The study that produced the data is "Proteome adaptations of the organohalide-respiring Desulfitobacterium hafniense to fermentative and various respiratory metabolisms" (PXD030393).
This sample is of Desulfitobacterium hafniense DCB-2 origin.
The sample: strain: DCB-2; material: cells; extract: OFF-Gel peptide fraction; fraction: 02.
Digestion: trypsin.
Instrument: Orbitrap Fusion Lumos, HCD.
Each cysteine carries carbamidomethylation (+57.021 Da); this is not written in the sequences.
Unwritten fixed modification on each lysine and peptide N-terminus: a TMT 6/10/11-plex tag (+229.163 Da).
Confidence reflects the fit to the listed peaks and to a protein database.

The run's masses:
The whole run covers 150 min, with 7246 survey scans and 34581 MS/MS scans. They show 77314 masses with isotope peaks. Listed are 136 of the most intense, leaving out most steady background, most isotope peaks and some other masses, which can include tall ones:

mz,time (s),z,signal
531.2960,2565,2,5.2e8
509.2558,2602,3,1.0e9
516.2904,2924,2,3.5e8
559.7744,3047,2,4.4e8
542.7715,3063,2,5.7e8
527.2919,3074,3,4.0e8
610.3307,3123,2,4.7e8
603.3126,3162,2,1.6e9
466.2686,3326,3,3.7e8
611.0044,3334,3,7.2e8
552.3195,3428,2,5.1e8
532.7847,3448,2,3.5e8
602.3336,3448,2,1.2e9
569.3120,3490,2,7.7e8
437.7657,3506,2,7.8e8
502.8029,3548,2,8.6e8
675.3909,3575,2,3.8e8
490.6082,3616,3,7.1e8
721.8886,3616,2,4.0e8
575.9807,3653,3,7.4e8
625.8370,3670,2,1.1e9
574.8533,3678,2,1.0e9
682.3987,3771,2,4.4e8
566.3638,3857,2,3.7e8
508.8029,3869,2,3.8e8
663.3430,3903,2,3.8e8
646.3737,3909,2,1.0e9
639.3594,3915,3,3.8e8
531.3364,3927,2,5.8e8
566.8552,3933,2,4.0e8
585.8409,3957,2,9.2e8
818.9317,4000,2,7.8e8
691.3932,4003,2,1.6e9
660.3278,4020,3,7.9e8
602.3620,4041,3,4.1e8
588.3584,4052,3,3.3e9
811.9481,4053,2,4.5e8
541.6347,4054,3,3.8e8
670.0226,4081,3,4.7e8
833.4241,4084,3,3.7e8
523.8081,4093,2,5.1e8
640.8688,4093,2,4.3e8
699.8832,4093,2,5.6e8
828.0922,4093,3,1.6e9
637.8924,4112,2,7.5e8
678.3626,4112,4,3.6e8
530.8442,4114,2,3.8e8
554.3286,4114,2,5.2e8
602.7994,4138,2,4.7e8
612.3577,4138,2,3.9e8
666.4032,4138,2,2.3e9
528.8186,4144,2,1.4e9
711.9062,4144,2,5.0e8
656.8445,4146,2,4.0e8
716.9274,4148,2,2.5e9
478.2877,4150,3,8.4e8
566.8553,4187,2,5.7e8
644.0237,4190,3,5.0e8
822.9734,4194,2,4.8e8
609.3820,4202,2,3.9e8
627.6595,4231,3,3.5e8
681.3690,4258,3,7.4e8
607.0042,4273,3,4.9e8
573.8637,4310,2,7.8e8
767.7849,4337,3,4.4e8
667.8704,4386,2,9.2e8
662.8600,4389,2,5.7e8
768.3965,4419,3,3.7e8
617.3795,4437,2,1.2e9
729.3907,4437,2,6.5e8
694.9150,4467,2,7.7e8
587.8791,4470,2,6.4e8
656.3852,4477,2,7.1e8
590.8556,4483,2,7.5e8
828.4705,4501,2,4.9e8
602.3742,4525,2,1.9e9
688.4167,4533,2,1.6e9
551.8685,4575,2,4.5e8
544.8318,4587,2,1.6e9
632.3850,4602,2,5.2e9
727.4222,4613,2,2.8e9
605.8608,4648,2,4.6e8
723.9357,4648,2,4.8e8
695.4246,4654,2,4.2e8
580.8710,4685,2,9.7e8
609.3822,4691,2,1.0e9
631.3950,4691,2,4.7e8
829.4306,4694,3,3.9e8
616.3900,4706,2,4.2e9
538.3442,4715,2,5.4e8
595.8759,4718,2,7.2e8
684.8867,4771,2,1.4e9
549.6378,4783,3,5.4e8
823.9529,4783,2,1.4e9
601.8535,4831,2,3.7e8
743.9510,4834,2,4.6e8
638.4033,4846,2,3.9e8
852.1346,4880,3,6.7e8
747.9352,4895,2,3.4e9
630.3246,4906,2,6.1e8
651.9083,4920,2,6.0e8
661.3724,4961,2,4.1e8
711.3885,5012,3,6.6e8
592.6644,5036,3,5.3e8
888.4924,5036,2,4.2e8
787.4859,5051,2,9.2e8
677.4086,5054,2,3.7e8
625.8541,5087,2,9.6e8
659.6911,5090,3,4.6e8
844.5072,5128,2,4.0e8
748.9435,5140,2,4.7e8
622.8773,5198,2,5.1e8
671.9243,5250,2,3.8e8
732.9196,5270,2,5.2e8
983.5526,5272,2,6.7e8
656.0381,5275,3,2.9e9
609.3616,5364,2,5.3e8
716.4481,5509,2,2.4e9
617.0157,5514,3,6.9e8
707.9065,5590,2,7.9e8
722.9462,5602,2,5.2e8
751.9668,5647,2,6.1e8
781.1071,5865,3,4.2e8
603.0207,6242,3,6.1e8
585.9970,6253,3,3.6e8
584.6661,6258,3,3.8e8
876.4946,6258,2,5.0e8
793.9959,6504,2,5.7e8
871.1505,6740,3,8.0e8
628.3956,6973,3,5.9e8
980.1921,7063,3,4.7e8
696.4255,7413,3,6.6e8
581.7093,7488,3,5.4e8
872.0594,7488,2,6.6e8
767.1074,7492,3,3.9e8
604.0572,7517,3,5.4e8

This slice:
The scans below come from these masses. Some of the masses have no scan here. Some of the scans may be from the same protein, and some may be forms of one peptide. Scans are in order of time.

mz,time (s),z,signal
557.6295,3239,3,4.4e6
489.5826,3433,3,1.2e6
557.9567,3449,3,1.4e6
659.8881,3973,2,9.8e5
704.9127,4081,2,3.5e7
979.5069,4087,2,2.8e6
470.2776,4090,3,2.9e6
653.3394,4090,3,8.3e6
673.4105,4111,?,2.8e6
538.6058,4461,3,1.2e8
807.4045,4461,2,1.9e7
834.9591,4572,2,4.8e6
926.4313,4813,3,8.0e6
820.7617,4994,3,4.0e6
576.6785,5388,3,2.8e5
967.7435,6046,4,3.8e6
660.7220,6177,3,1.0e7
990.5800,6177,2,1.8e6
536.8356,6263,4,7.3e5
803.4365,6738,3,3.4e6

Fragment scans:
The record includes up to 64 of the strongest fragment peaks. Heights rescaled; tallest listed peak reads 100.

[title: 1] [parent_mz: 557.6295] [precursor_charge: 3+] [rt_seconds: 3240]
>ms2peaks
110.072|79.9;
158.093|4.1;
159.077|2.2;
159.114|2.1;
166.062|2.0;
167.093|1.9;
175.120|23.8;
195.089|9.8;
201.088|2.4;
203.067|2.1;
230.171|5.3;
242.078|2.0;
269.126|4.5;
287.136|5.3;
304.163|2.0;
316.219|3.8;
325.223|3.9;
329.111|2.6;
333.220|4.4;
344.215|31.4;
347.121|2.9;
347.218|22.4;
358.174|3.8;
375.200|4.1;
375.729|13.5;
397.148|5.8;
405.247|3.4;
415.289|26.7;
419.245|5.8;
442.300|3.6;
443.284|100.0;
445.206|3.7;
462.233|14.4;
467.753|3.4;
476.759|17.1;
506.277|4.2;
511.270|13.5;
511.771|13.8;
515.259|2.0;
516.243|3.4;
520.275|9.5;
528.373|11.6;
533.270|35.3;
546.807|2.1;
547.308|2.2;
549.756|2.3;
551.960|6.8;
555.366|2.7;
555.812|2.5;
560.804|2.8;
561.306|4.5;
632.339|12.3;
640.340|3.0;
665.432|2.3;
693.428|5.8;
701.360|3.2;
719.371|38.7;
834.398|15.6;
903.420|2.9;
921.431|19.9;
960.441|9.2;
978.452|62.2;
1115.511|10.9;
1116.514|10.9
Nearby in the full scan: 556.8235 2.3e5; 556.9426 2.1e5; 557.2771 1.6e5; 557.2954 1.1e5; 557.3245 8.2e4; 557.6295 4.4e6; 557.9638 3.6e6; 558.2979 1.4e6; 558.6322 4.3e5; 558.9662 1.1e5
First choice: NVIHGSDSVASAER
Reliability: 0.99
Not ruled out: none
Source protein: Nucleoside diphosphate kinase (ndk, B8FZD1)
Fragment assignments: 175.120 (y1) | 304.163 (y2) | 375.200 (y3) | 462.233 (y4) | 533.270 (y5) | 632.339 (y6) | 719.371 (y7) | 834.398 (y8) | 921.431 (y9) | 978.452 (y10) | 1115.511 (y11) | 344.215 (b1) | 443.284 (b2) | 693.428 (b4) | 347.218 (b4^2) | 375.729 (b5^2) | 419.245 (b6^2) | 476.759 (b7^2) | 520.275 (b8^2) | 158.093 (y1-17) | 287.136 (y2-17) | 358.174 (y3-17) | 445.206 (y4-17) | 515.259 (y5-18) | 516.243 (y5-17) | 701.360 (y7-18) | 903.420 (y9-18) | 960.441 (y10-18) | 467.753 (b7-18^2) | 511.270 (b8-18^2) | 560.804 (b9-18^2) | 316.219 (a1) | 415.289 (a2) | 528.373 (a3) | 665.432 (a4) | 159.077 (internal-AS) | 167.093 (internal-HG-28) | 195.089 (internal-HG) | 201.088 (internal-AE) | 203.067 (internal-SD) | 347.121 (internal-GSDS) | 397.148 (internal-HGSD) | 110.072 (H immonium) | 230.171 (cleaved tag) | 511.771 (b8-18^2 M+1) | 1116.514 (y11 M+1)

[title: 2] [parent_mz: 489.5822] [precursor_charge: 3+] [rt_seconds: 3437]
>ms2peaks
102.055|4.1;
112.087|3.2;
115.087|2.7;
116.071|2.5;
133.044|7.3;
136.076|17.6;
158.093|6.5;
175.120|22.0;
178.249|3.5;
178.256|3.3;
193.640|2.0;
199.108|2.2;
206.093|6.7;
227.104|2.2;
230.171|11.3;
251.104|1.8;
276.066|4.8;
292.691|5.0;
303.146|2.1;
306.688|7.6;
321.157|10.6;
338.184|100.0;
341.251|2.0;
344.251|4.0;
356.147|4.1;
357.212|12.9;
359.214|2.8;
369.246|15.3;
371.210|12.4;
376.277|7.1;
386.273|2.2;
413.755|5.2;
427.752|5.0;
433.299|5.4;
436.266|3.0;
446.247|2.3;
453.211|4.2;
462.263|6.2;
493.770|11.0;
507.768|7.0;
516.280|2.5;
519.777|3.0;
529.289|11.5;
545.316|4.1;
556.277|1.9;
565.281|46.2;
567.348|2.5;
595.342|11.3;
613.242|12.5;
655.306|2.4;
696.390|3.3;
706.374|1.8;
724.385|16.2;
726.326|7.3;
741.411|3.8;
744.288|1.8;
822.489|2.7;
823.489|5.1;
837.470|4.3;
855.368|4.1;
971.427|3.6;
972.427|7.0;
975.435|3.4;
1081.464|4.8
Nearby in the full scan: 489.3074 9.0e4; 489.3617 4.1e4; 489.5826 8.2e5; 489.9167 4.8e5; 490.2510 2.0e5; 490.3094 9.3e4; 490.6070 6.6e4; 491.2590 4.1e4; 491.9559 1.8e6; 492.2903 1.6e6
First choice: RPEELCDYR
Reliability: 0.99
Not ruled out: none
Source protein: Nucleoside diphosphate kinase (ndk, B8FZD1)
Fragment assignments: 175.120 (y1) | 338.184 (y2) | 453.211 (y3) | 613.242 (y4) | 726.326 (y5) | 855.368 (y6) | 1081.464 (y8) | 386.273 (b1) | 193.640 (b1^2) | 306.688 (b3^2) | 741.411 (b4) | 371.210 (b4^2) | 427.752 (b5^2) | 507.768 (b6^2) | 565.281 (b7^2) | 158.093 (y1-17) | 321.157 (y2-17) | 595.342 (b3-17) | 724.385 (b4-17) | 837.470 (b5-17) | 556.277 (b7-18^2) | 199.108 (internal-PE-28) | 227.104 (internal-PE) | 276.066 (internal-CD) | 356.147 (internal-PEE) | 744.288 (internal-PEELCD) | 102.055 (E immonium) | 112.087 (R-17 immonium) | 133.044 (C(cam) immonium) | 136.076 (Y immonium) | 230.171 (cleaved tag)

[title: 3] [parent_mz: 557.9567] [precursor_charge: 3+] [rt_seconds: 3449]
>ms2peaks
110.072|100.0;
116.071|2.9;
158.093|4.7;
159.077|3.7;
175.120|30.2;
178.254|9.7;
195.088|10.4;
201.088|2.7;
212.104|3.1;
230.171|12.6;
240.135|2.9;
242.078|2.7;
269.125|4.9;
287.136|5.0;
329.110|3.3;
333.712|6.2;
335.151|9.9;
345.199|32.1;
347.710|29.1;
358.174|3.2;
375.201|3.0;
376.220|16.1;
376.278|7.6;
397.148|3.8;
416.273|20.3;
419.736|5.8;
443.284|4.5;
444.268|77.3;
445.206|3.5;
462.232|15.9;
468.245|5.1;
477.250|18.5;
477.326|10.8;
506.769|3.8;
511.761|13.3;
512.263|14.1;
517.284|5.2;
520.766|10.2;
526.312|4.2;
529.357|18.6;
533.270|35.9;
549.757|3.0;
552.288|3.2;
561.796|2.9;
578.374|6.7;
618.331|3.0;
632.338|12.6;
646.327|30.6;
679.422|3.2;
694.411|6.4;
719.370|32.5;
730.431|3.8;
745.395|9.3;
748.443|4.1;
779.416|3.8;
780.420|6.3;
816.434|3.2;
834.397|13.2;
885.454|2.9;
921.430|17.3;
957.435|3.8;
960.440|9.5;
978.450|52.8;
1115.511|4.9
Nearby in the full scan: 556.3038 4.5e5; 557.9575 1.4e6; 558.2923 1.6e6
Relative to scan 1, this peptide measures about 0.98 Da heavier. Shared peaks include that scan's y4, y5, y6, y7, y8, y9, y10 and y11. Shifted by that mass, divided by the ion's charge: that scan's b1 to 345.199, b2 to 444.268, b4 to 694.411, b4^2 to 347.710, b5^2 to 376.220.
First choice: N[+0.9840]VIHGSDSVASAER
Reliability: 0.99
Not ruled out: none
Source protein: Nucleoside diphosphate kinase (ndk, B8FZD1)
Fragment assignments: 175.120 (y1) | 375.201 (y3) | 462.232 (y4) | 533.270 (y5) | 632.338 (y6) | 719.370 (y7) | 834.397 (y8) | 921.430 (y9) | 978.450 (y10) | 1115.511 (y11) | 345.199 (b1) | 444.268 (b2) | 694.411 (b4) | 347.710 (b4^2) | 376.220 (b5^2) | 419.736 (b6^2) | 477.250 (b7^2) | 520.766 (b8^2) | 158.093 (y1-17) | 287.136 (y2-17) | 358.174 (y3-17) | 445.206 (y4-17) | 960.440 (y10-18) | 468.245 (b7-18^2) | 511.761 (b8-18^2) | 416.273 (a2) | 529.357 (a3) | 159.077 (internal-AS) | 195.088 (internal-HG) | 201.088 (internal-AE) | 397.148 (internal-HGSD) | 110.072 (H immonium) | 230.171 (cleaved tag) | 512.263 (b8-18^2 M+1)

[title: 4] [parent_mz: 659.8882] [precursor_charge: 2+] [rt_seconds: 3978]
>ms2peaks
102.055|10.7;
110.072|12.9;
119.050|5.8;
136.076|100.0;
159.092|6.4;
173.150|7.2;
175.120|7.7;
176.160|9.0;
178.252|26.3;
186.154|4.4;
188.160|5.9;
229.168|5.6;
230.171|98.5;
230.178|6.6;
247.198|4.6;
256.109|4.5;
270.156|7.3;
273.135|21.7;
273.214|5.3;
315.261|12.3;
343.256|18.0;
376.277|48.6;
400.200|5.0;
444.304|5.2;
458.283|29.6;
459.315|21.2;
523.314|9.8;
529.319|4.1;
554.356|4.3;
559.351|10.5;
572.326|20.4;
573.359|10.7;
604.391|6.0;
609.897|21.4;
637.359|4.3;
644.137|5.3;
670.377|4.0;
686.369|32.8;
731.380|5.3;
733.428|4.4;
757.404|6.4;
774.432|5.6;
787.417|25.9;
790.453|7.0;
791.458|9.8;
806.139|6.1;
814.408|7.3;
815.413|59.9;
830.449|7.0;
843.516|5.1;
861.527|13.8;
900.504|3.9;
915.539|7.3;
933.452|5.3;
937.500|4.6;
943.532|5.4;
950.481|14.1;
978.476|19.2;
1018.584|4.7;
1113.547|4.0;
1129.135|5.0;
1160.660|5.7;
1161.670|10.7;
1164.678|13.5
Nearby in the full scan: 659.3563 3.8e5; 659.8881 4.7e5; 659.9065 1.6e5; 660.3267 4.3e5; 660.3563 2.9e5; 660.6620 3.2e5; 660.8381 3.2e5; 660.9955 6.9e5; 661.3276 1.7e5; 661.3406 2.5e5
First choice: no confident match

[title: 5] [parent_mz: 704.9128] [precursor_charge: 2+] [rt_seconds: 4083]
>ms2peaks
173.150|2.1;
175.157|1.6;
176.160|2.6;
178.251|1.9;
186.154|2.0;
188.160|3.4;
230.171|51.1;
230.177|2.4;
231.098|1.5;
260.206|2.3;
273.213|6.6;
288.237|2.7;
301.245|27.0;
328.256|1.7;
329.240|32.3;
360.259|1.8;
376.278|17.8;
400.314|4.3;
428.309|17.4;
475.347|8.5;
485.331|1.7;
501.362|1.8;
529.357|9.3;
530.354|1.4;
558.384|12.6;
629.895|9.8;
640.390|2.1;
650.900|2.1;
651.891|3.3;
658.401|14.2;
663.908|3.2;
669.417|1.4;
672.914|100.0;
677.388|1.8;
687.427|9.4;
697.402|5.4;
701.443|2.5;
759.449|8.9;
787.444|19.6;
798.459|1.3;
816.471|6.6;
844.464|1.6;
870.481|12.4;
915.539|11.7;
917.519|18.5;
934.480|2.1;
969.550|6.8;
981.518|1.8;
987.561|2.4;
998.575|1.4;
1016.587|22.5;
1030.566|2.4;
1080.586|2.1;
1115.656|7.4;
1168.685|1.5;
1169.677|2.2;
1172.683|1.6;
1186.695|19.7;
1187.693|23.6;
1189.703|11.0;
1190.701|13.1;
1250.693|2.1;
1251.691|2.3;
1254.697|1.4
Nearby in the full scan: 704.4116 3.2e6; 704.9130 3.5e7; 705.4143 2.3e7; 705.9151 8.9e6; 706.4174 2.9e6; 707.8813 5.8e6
First choice: VVTEEM[+15.9949]VK
Reliability: 0.99
Not ruled out: none
Source protein: Alanine dehydrogenase (Dhaf_2068, B8FRW7)
Fragment assignments: 376.278 (y1) | 475.347 (y2) | 981.518 (y6) | 1080.586 (y7) | 329.240 (b1) | 428.309 (b2) | 529.357 (b3) | 658.401 (b4) | 787.444 (b5) | 934.480 (b6) | 558.384 (y3-64) | 687.427 (y4-64) | 816.471 (y5-64) | 917.519 (y6-64) | 1016.587 (y7-64) | 640.390 (b4-18) | 870.481 (b6-64) | 969.550 (b7-64) | 301.245 (a1) | 400.314 (a2) | 501.362 (a3) | 759.449 (a5) | 672.914 (p-64^2) | 230.171 (cleaved tag)

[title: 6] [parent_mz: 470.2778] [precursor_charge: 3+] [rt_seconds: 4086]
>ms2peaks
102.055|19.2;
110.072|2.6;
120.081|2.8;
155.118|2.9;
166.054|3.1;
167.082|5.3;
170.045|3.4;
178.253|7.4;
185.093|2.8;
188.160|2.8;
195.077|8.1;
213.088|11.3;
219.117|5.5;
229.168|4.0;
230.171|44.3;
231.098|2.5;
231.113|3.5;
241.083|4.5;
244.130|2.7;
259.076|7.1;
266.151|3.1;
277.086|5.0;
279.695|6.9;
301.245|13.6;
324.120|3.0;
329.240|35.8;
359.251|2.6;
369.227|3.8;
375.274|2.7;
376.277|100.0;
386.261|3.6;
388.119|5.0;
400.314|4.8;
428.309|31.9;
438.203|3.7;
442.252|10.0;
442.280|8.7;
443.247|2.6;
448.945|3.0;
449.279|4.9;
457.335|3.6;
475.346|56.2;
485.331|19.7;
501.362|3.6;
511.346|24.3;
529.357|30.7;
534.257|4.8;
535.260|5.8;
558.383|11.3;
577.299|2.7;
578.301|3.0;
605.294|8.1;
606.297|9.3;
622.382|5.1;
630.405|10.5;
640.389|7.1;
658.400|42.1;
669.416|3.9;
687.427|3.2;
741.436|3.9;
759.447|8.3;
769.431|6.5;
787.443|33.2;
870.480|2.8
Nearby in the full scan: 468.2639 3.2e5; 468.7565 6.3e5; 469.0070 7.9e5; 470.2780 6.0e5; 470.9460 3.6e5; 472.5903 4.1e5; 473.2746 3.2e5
Same neutral mass as scan 5, in a different charge state and at about the same time. The peaks in common include scan 5's b1, b2, b3, b4, b5, y1 and y2.
First choice: VVTEEM[+15.9949]VK
Reliability: 0.99
Not ruled out: none
Source protein: Alanine dehydrogenase (Dhaf_2068, B8FRW7)
Fragment assignments: 376.277 (y1) | 475.346 (y2) | 622.382 (y3) | 329.240 (b1) | 428.309 (b2) | 529.357 (b3) | 658.400 (b4) | 787.443 (b5) | 359.251 (y1-17) | 457.335 (y2-18) | 558.383 (y3-64) | 687.427 (y4-64) | 511.346 (b3-18) | 640.389 (b4-18) | 769.431 (b5-18) | 870.480 (b6-64) | 301.245 (a1) | 400.314 (a2) | 501.362 (a3) | 630.405 (a4) | 759.447 (a5) | 448.945 (p-64^3) | 213.088 (internal-TE-18) | 231.098 (internal-TE) | 259.076 (internal-EM[+15.9949]-18) | 277.086 (internal-EM[+15.9949]) | 102.055 (E immonium) | 230.171 (cleaved tag)

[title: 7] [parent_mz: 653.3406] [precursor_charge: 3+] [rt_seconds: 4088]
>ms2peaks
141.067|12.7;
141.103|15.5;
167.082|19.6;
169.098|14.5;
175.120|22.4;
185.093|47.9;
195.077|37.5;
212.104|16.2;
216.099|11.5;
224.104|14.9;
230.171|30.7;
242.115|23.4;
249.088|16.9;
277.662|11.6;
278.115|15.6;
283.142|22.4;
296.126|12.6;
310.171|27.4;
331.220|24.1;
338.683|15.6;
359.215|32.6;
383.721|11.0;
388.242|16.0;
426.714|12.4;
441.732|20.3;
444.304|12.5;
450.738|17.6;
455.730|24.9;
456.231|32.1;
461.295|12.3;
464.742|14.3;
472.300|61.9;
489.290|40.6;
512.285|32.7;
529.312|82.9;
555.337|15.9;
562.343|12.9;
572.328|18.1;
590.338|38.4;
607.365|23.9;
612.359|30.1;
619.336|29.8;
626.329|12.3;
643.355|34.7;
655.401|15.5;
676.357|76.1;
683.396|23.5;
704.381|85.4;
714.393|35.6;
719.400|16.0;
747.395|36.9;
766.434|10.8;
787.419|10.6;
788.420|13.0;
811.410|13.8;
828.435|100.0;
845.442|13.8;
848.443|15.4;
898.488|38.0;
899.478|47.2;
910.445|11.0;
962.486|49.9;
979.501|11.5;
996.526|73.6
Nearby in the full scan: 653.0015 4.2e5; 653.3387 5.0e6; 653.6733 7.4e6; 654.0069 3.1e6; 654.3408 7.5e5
First choice: ELM[+15.9949]GATNPANANPGSIR
Reliability: 0.99
Not ruled out: none
Source protein: Nucleoside diphosphate kinase (ndk, B8FZD1)
Fragment assignments: 175.120 (y1) | 529.312 (y5) | 643.355 (y6) | 714.393 (y7) | 828.435 (y8) | 899.478 (y9) | 996.526 (y10) | 359.215 (b1) | 472.300 (b2) | 619.336 (b3) | 676.357 (b4) | 747.395 (b5) | 848.443 (b6) | 962.486 (b7) | 512.285 (y5-17) | 626.329 (y6-17) | 811.410 (y8-17) | 979.501 (y10-17) | 555.337 (b3-64) | 612.359 (b4-64) | 683.396 (b5-64) | 898.488 (b7-64) | 331.220 (a1) | 444.304 (a2) | 719.400 (a5) | 141.103 (internal-PA-28) | 169.098 (internal-PA) | 212.104 (internal-NP) | 216.099 (internal-TN) | 224.104 (internal-PGS-18) | 242.115 (internal-PGS) | 283.142 (internal-NPA) | 230.171 (cleaved tag)

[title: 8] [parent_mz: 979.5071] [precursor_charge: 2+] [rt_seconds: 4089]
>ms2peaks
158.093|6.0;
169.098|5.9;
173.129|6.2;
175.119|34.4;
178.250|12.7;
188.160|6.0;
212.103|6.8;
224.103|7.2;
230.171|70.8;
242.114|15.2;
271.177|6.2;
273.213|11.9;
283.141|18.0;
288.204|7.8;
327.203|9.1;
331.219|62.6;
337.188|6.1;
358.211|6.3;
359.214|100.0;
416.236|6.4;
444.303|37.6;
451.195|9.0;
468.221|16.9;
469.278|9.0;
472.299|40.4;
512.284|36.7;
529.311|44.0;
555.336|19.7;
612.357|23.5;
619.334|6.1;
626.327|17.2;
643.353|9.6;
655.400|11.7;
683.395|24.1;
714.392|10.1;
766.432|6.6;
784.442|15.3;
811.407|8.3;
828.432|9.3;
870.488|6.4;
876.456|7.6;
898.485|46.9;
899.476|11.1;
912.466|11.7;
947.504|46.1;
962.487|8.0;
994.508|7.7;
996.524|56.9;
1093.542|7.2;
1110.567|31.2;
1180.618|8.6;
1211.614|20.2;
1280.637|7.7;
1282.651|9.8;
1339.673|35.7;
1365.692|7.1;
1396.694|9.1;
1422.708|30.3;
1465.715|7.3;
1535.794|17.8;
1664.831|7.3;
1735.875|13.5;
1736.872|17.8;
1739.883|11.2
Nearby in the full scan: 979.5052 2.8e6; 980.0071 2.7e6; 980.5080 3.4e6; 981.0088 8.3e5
Same neutral mass as scan 7, at another charge and at about the same time. Shared peaks include scan 7's b7, y1, y5, y6, y7, y8, y9 and y10.
First choice: ELM[+15.9949]GATNPANANPGSIR
Reliability: 0.99
Not ruled out: none
Source protein: Nucleoside diphosphate kinase (ndk, B8FZD1)
Fragment assignments: 175.119 (y1) | 288.204 (y2) | 529.311 (y5) | 643.353 (y6) | 714.392 (y7) | 828.432 (y8) | 899.476 (y9) | 996.524 (y10) | 1110.567 (y11) | 1211.614 (y12) | 1282.651 (y13) | 1339.673 (y14) | 359.214 (b1) | 472.299 (b2) | 619.334 (b3) | 962.487 (b7) | 158.093 (y1-17) | 271.177 (y2-17) | 358.211 (y3-17) | 512.284 (y5-17) | 626.327 (y6-17) | 811.407 (y8-17) | 1093.542 (y11-17) | 1422.708 (y15-64) | 1535.794 (y16-64) | 555.336 (b3-64) | 612.357 (b4-64) | 683.395 (b5-64) | 784.442 (b6-64) | 898.485 (b7-64) | 1180.618 (b10-64) | 1365.692 (b12-64) | 331.219 (a1) | 444.303 (a2) | 947.504 (p-64^2) | 169.098 (internal-PA) | 212.103 (internal-NP) | 224.103 (internal-PGS-18) | 242.114 (internal-PGS) | 283.141 (internal-NPA) | 468.221 (internal-PANAN) | 230.171 (cleaved tag)

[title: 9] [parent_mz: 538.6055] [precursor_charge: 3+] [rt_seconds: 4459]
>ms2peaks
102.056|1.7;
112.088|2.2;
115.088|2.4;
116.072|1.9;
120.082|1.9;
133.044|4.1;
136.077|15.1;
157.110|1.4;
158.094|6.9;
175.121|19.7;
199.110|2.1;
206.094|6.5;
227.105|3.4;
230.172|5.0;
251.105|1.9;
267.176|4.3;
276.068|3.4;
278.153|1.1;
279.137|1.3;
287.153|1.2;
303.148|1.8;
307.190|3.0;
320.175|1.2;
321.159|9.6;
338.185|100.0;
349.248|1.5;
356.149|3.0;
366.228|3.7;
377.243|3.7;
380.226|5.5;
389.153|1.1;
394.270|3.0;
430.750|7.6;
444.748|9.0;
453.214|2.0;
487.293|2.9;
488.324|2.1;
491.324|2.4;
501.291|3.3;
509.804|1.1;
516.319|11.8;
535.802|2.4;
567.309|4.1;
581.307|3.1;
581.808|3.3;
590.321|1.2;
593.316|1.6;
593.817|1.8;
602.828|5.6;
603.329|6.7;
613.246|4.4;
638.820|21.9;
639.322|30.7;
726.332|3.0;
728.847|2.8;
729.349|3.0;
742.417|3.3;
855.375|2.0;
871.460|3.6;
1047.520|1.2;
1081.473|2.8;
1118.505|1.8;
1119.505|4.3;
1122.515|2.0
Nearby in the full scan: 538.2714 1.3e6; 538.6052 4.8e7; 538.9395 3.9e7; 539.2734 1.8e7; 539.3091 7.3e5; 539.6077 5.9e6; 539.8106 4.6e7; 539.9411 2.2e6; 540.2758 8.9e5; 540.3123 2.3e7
Against scan 2, this peptide measures about 147.07 Da heavier. The peaks in common include that scan's y1, y2, y3, y4, y5, y6 and y8. Moved by the same mass, divided by the ion's charge: scan 2's b1^2 to 267.176 (b2^2 here), b3^2 to 380.226 (b4^2 here), b4^2 to 444.748 (b5^2 here), b5^2 to 501.291 (b6^2 here), b6^2 to 581.307 (b7^2 here).
First choice: FRPEELCDYR
Reliability: 0.99
Not ruled out: none
Source protein: Nucleoside diphosphate kinase (ndk, B8FZD1)
Fragment assignments: 175.121 (y1) | 338.185 (y2) | 453.214 (y3) | 613.246 (y4) | 726.332 (y5) | 855.375 (y6) | 1081.473 (y8) | 377.243 (b1) | 267.176 (b2^2) | 380.226 (b4^2) | 444.748 (b5^2) | 501.291 (b6^2) | 581.307 (b7^2) | 638.820 (b8^2) | 157.110 (y1-18) | 158.094 (y1-17) | 320.175 (y2-18) | 321.159 (y2-17) | 516.319 (b2-17) | 307.190 (b3-17^2) | 742.417 (b4-17) | 871.460 (b5-17) | 349.248 (a1) | 199.110 (internal-PE-28) | 227.105 (internal-PE) | 276.068 (internal-CD) | 356.149 (internal-PEE) | 389.153 (internal-LCD) | 102.056 (E immonium) | 112.088 (R-17 immonium) | 120.082 (F immonium) | 133.044 (C(cam) immonium) | 136.077 (Y immonium) | 230.172 (cleaved tag) | 581.808 (b7^2 M+1) | 639.322 (b8^2 M+1)

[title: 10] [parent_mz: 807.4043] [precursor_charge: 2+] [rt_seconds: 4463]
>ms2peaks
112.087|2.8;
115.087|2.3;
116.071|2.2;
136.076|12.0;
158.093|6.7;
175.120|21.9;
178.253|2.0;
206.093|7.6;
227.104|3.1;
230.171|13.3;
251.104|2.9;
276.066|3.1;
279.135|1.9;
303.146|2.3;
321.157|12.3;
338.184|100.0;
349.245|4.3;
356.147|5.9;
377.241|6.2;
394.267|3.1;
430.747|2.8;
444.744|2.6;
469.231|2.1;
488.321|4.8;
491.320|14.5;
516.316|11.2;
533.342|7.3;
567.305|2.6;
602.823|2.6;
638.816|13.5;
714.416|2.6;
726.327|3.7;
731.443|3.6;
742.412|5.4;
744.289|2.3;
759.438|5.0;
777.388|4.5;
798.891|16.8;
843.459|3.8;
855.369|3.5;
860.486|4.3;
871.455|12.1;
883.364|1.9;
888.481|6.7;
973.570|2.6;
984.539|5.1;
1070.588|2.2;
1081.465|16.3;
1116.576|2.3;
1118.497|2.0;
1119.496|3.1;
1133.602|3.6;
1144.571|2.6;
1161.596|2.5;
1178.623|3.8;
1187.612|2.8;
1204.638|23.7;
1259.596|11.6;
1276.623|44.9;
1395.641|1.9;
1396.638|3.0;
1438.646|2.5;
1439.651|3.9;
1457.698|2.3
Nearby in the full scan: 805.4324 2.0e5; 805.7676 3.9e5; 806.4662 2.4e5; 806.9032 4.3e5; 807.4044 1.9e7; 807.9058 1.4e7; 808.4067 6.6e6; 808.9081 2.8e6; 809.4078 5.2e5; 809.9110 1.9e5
The same neutral mass as scan 9, at another charge and at about the same time. The peaks in common include that scan's b1, b5^2, b8^2, y1, y2, y5, y6 and y8.
First choice: FRPEELCDYR
Reliability: 0.99
Not ruled out: none
Source protein: Nucleoside diphosphate kinase (ndk, B8FZD1)
Fragment assignments: 175.120 (y1) | 338.184 (y2) | 726.327 (y5) | 855.369 (y6) | 1081.465 (y8) | 377.241 (b1) | 533.342 (b2) | 759.438 (b4) | 888.481 (b5) | 444.744 (b5^2) | 1161.596 (b7) | 1276.623 (b8) | 638.816 (b8^2) | 158.093 (y1-17) | 321.157 (y2-17) | 516.316 (b2-17) | 742.412 (b4-17) | 871.455 (b5-17) | 984.539 (b6-17) | 1144.571 (b7-17) | 1259.596 (b8-17) | 349.245 (a1) | 731.443 (a4) | 860.486 (a5) | 1133.602 (a7) | 798.891 (p-17^2) | 227.104 (internal-PE) | 276.066 (internal-CD) | 356.147 (internal-PEE) | 469.231 (internal-PEEL) | 744.289 (internal-PEELCD) | 112.087 (R-17 immonium) | 136.076 (Y immonium) | 230.171 (cleaved tag)

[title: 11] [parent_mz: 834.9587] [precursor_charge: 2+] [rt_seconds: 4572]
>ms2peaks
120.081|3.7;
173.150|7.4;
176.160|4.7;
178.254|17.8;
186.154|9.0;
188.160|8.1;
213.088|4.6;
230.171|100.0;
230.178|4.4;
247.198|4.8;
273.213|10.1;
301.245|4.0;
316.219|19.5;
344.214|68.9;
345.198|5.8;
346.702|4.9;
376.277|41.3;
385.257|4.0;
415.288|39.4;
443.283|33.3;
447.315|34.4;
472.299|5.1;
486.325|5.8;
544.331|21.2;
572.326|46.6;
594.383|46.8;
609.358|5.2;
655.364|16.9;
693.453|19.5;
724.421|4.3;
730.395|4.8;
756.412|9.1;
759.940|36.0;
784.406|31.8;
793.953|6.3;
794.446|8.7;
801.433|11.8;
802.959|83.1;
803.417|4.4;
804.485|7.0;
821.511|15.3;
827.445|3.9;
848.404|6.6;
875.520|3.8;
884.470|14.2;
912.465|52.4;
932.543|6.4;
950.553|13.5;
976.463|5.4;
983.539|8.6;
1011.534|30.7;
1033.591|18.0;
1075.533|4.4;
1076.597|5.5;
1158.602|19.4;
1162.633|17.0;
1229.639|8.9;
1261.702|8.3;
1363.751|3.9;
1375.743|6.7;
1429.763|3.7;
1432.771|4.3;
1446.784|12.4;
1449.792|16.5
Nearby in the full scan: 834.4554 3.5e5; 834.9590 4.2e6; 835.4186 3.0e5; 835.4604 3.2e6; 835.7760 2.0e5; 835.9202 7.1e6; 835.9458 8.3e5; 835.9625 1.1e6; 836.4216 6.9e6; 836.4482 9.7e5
First choice: unassigned

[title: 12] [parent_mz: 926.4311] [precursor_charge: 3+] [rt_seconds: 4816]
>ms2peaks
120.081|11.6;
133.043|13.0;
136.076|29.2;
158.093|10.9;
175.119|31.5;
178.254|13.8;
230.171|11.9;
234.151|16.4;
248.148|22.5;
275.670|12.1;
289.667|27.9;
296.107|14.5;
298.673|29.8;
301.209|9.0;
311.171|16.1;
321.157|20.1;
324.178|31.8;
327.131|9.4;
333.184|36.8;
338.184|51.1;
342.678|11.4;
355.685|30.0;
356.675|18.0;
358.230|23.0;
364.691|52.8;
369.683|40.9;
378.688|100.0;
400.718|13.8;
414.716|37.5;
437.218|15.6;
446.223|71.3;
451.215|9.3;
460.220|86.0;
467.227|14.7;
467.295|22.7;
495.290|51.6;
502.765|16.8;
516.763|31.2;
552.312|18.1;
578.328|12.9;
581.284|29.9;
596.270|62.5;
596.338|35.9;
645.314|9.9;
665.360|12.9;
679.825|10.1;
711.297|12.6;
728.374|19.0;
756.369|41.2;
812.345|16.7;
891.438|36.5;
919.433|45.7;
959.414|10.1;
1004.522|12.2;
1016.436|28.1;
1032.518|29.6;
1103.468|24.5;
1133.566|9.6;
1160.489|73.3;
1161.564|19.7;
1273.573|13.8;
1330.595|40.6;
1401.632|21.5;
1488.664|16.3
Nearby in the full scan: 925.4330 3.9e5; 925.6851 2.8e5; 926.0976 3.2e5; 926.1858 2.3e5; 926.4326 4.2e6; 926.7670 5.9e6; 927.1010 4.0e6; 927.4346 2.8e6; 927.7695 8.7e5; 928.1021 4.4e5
First choice: AGHTCYLEQSAGLGSGFTDEEYR
Reliability: 0.99
Not ruled out: none
Source protein: Alanine dehydrogenase (Dhaf_2068, B8FRW7)
Fragment assignments: 175.119 (y1) | 338.184 (y2) | 467.227 (y3) | 596.270 (y4) | 711.297 (y5) | 812.345 (y6) | 959.414 (y7) | 1016.436 (y8) | 1103.468 (y9) | 1160.489 (y10) | 1273.573 (y11) | 1330.595 (y12) | 1401.632 (y13) | 1488.664 (y14) | 301.209 (b1) | 358.230 (b2) | 495.290 (b3) | 248.148 (b3^2) | 596.338 (b4) | 298.673 (b4^2) | 756.369 (b5) | 378.688 (b5^2) | 919.433 (b6) | 460.220 (b6^2) | 1032.518 (b7) | 516.763 (b7^2) | 1161.564 (b8) | 581.284 (b8^2) | 645.314 (b9^2) | 158.093 (y1-17) | 321.157 (y2-17) | 578.328 (b4-18) | 289.667 (b4-18^2) | 369.683 (b5-18^2) | 451.215 (b6-18^2) | 679.825 (b10-18^2) | 467.295 (a3) | 728.374 (a5) | 891.438 (a6) | 1004.522 (a7) | 1133.566 (a8) | 120.081 (F immonium) | 133.043 (C(cam) immonium) | 136.076 (Y immonium) | 230.171 (cleaved tag)

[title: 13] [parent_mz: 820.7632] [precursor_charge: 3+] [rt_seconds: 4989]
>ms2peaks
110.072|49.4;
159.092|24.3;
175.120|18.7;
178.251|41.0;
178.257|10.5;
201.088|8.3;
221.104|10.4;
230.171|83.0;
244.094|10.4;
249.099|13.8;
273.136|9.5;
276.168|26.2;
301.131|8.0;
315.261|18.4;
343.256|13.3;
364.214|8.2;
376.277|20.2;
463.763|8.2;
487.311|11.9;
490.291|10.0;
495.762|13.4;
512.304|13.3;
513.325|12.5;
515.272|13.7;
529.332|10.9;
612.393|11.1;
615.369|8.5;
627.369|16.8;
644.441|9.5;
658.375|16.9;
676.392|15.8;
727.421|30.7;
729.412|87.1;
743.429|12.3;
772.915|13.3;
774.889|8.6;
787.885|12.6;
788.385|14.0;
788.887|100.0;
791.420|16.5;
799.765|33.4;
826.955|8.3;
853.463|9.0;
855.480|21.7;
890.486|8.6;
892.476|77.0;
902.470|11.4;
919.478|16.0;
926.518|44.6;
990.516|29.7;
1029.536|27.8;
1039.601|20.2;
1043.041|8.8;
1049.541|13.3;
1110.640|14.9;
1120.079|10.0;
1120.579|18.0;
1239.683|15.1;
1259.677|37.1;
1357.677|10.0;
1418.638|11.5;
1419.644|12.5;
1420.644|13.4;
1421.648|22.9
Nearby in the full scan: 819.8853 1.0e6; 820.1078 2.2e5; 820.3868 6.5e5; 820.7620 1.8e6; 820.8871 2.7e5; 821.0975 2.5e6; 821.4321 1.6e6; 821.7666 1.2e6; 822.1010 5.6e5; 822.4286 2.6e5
First choice: LM[+15.9949]SVDQALAEQHYAEH[+15.9949]K
Reliability: 0.75
Not ruled out: none
Source protein: Nucleoside diphosphate kinase (ndk, B8FZD1), if the peptide is right
Fragment assignments: 376.277 (y1) | 529.332 (y2) | 658.375 (y3) | 729.412 (y4) | 892.476 (y5) | 1029.536 (y6) | 515.272 (y6^2) | 1357.677 (y9) | 343.256 (b1) | 490.291 (b2) | 676.392 (b4) | 791.420 (b5) | 919.478 (b6) | 990.516 (b7) | 512.304 (y2-17) | 513.325 (b3-64) | 612.393 (b4-64) | 727.421 (b5-64) | 855.480 (b6-64) | 926.518 (b7-64) | 1039.601 (b8-64) | 1110.640 (b9-64) | 1239.683 (b10-64) | 315.261 (a1) | 110.072 (H immonium) | 230.171 (cleaved tag)

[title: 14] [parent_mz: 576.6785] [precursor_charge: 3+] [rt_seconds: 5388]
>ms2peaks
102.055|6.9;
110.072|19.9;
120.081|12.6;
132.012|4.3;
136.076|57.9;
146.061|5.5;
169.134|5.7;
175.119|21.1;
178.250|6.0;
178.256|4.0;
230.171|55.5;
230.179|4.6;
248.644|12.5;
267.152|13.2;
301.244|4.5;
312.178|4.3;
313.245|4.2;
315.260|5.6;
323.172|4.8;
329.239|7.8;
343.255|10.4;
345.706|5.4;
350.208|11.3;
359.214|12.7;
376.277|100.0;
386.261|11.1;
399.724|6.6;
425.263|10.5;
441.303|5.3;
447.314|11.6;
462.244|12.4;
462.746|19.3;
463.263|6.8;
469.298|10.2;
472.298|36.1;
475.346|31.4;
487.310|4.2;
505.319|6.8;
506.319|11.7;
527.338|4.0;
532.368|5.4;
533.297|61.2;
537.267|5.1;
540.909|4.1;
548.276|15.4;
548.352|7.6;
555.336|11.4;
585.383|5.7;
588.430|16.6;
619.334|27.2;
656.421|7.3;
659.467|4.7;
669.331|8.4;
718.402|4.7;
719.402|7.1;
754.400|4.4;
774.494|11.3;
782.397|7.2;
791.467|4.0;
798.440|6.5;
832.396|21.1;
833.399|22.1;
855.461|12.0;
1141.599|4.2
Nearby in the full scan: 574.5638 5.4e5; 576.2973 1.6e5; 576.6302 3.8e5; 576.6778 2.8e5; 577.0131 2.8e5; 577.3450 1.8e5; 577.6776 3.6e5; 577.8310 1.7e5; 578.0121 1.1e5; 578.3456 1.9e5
First choice: VGM[+15.9949]PPAGVDALVK
Reliability: 0.99
Not ruled out: none
Source protein: Alanine dehydrogenase (Dhaf_2068, B8FRW7)
Fragment assignments: 376.277 (y1) | 475.346 (y2) | 588.430 (y3) | 659.467 (y4) | 774.494 (y5) | 329.239 (b1) | 386.261 (b2) | 533.297 (b3) | 798.440 (b6) | 855.461 (b7) | 469.298 (b3-64) | 791.467 (b7-64) | 301.244 (a1) | 323.172 (internal-PPAG) | 537.267 (internal-PPAGVD) | 230.171 (cleaved tag)

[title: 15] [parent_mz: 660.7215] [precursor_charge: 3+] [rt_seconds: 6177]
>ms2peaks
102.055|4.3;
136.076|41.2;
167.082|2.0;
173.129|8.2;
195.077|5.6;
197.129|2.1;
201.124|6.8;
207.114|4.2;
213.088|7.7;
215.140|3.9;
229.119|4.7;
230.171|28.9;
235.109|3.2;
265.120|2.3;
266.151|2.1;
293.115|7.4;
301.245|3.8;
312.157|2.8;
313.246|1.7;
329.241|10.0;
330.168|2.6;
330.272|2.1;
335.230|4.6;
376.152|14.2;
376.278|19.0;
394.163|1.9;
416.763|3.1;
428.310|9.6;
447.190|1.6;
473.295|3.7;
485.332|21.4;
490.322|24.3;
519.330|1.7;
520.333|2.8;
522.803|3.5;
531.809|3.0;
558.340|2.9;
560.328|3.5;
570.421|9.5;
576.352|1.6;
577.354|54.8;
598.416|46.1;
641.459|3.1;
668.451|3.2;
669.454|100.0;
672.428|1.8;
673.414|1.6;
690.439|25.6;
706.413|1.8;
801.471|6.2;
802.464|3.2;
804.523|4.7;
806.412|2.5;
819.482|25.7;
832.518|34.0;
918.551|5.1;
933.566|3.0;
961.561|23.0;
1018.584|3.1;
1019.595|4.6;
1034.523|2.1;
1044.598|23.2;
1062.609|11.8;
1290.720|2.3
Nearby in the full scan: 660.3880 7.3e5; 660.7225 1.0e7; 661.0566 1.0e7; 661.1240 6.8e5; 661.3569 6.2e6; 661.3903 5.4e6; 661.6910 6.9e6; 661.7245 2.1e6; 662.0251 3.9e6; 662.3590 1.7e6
First choice: VVGIAYETVELSNK
Reliability: 0.99
Not ruled out: none
Source protein: Alanine dehydrogenase (Dhaf_2068, B8FRW7)
Fragment assignments: 376.278 (y1) | 490.322 (y2) | 577.354 (y3) | 690.439 (y4) | 819.482 (y5) | 918.551 (y6) | 1019.595 (y7) | 329.241 (b1) | 428.310 (b2) | 485.332 (b3) | 598.416 (b4) | 669.454 (b5) | 832.518 (b6) | 961.561 (b7) | 1062.609 (b8) | 1290.720 (b10) | 473.295 (y2-17) | 560.328 (y3-17) | 672.428 (y4-18) | 673.414 (y4-17) | 801.471 (y5-18) | 1044.598 (b8-18) | 301.245 (a1) | 570.421 (a4) | 641.459 (a5) | 804.523 (a6) | 933.566 (a7) | 173.129 (internal-TV-28) | 201.124 (internal-TV) | 207.114 (internal-AY-28) | 229.119 (internal-VE) | 235.109 (internal-AY) | 265.120 (internal-YE-28) | 293.115 (internal-YE) | 312.157 (internal-ETV-18) | 330.168 (internal-ETV) | 376.152 (internal-YET-18) | 394.163 (internal-YET) | 102.055 (E immonium) | 136.076 (Y immonium) | 230.171 (cleaved tag)
Probably co-isolated: NM[+15.9949]APFVELEWGSK (3+, m/z 661.36): 520.333 (y3) | 706.413 (y4) | 806.412 (b5) | 1034.523 (b7)

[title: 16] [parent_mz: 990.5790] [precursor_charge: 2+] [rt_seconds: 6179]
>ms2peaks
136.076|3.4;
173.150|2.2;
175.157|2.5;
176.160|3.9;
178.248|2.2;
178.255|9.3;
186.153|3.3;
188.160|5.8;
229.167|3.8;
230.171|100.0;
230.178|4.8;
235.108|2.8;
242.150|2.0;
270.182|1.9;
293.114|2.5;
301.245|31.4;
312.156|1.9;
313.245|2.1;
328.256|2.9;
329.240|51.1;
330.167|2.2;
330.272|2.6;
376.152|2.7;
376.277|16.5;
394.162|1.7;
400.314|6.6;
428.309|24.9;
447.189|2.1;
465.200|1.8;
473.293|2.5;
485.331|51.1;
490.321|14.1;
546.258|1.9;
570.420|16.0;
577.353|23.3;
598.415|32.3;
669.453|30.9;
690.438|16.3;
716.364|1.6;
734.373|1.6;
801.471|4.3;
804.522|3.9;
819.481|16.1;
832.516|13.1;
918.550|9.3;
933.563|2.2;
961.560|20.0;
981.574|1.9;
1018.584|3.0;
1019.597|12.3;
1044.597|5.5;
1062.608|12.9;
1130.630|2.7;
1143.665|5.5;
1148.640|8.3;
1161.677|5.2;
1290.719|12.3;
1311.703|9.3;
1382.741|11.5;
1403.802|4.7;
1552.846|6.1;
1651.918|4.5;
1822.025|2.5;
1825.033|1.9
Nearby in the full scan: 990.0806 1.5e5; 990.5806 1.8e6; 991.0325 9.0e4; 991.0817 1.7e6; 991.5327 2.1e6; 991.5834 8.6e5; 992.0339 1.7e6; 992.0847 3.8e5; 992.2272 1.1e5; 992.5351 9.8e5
The same neutral mass as scan 15, in a different charge state and at about the same time. The peaks in common include that scan's b10, y1, y2, y3, y4, y5, y6 and y7.
First choice: VVGIAYETVELSNK
Reliability: 0.99
Not ruled out: none
Source protein: Alanine dehydrogenase (Dhaf_2068, B8FRW7)
Fragment assignments: 376.277 (y1) | 490.321 (y2) | 577.353 (y3) | 690.438 (y4) | 819.481 (y5) | 918.550 (y6) | 1019.597 (y7) | 1148.640 (y8) | 1311.703 (y9) | 1382.741 (y10) | 1552.846 (y12) | 1651.918 (y13) | 329.240 (b1) | 428.309 (b2) | 485.331 (b3) | 598.415 (b4) | 669.453 (b5) | 832.516 (b6) | 961.560 (b7) | 1062.608 (b8) | 1161.677 (b9) | 1290.719 (b10) | 1403.802 (b11) | 473.293 (y2-17) | 801.471 (y5-18) | 1130.630 (y8-18) | 1044.597 (b8-18) | 1143.665 (b9-18) | 301.245 (a1) | 400.314 (a2) | 570.420 (a4) | 804.522 (a6) | 933.563 (a7) | 981.574 (p-18^2) | 235.108 (internal-AY) | 242.150 (internal-GIA) | 270.182 (internal-VGI) | 293.114 (internal-YE) | 312.156 (internal-ETV-18) | 330.167 (internal-ETV) | 376.152 (internal-YET-18) | 394.162 (internal-YET) | 465.200 (internal-AYET) | 136.076 (Y immonium) | 230.171 (cleaved tag)

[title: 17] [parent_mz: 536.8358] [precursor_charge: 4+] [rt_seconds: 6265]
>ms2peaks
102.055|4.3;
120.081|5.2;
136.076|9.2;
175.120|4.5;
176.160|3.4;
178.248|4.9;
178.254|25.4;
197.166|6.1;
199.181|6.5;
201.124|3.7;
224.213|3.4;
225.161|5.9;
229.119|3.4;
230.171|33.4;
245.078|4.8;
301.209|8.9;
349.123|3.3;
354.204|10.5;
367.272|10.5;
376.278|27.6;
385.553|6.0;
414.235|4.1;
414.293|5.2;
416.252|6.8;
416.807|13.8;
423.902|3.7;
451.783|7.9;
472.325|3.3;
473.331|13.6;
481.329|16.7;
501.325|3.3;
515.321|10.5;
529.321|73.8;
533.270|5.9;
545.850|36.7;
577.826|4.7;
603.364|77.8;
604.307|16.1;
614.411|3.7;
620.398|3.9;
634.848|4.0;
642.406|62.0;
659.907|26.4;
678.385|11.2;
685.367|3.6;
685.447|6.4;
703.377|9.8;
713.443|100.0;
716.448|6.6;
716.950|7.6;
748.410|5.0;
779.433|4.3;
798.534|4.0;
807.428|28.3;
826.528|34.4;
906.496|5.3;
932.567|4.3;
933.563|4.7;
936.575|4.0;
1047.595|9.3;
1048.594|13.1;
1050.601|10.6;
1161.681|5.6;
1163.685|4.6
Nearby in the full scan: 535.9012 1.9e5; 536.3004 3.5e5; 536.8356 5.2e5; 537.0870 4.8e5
First choice: ALDLALIDEEVKK
Reliability: 0.99
Not ruled out: none
Source protein: Metal dependent phosphohydrolase (Dhaf_4392, B8FVJ5)
Fragment assignments: 376.278 (y1) | 367.272 (y2^2) | 416.807 (y3^2) | 481.329 (y4^2) | 545.850 (y5^2) | 603.364 (y6^2) | 659.907 (y7^2) | 716.448 (y8^2) | 301.209 (b1) | 414.293 (b2) | 529.321 (b3) | 642.406 (b4) | 713.443 (b5) | 826.528 (b6) | 472.325 (y4-18^2) | 501.325 (a3) | 614.411 (a4) | 685.447 (a5) | 798.534 (a6) | 201.124 (internal-LD-28) | 229.119 (internal-LD) | 245.078 (internal-DE) | 102.055 (E immonium) | 230.171 (cleaved tag) | 716.950 (y8^2 M+1)

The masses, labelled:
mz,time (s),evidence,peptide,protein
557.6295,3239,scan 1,NVIHGSDSVASAER,ndk
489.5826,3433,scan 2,RPEELCDYR,ndk
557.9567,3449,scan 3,N[+0.9840]VIHGSDSVASAER,ndk
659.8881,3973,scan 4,unassigned,-
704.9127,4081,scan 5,VVTEEM[+15.9949]VK,Alanine dehydrogenase (B8FRW7)
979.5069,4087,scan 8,ELM[+15.9949]GATNPANANPGSIR,ndk
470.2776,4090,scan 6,VVTEEM[+15.9949]VK,Alanine dehydrogenase (B8FRW7)
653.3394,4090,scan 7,ELM[+15.9949]GATNPANANPGSIR,ndk
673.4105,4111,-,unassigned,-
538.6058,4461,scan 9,FRPEELCDYR,ndk
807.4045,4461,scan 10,FRPEELCDYR,ndk
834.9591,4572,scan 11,unassigned,-
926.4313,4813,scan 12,AGHTCYLEQSAGLGSGFTDEEYR,Alanine dehydrogenase (B8FRW7)
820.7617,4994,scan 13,LM[+15.9949]SVDQALAEQHYAEH[+15.9949]K (uncertain),"ndk, if the peptide is right"
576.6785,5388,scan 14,VGM[+15.9949]PPAGVDALVK,Alanine dehydrogenase (B8FRW7)
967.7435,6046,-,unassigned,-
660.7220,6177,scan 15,VVGIAYETVELSNK,Alanine dehydrogenase (B8FRW7)
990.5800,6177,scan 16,VVGIAYETVELSNK,Alanine dehydrogenase (B8FRW7)
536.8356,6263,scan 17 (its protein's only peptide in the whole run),ALDLALIDEEVKK,Metal dependent phosphohydrolase (B8FVJ5) (rests on one peptide)
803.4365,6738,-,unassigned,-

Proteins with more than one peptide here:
- Scans 1, 2, 3, 7, 8, 9 and 10: 4 peptides of Nucleoside diphosphate kinase (ndk, B8FZD1). These scans cover residues 86-102, 112-125 and 131-140 of its 149 residues. Scan 13 may belong here too.
- Scans 5, 6, 12, 14, 15 and 16: 4 peptides of Alanine dehydrogenase (Dhaf_2068, B8FRW7). These scans cover residues 16-51, 112-125 and 249-256 of its 371 residues.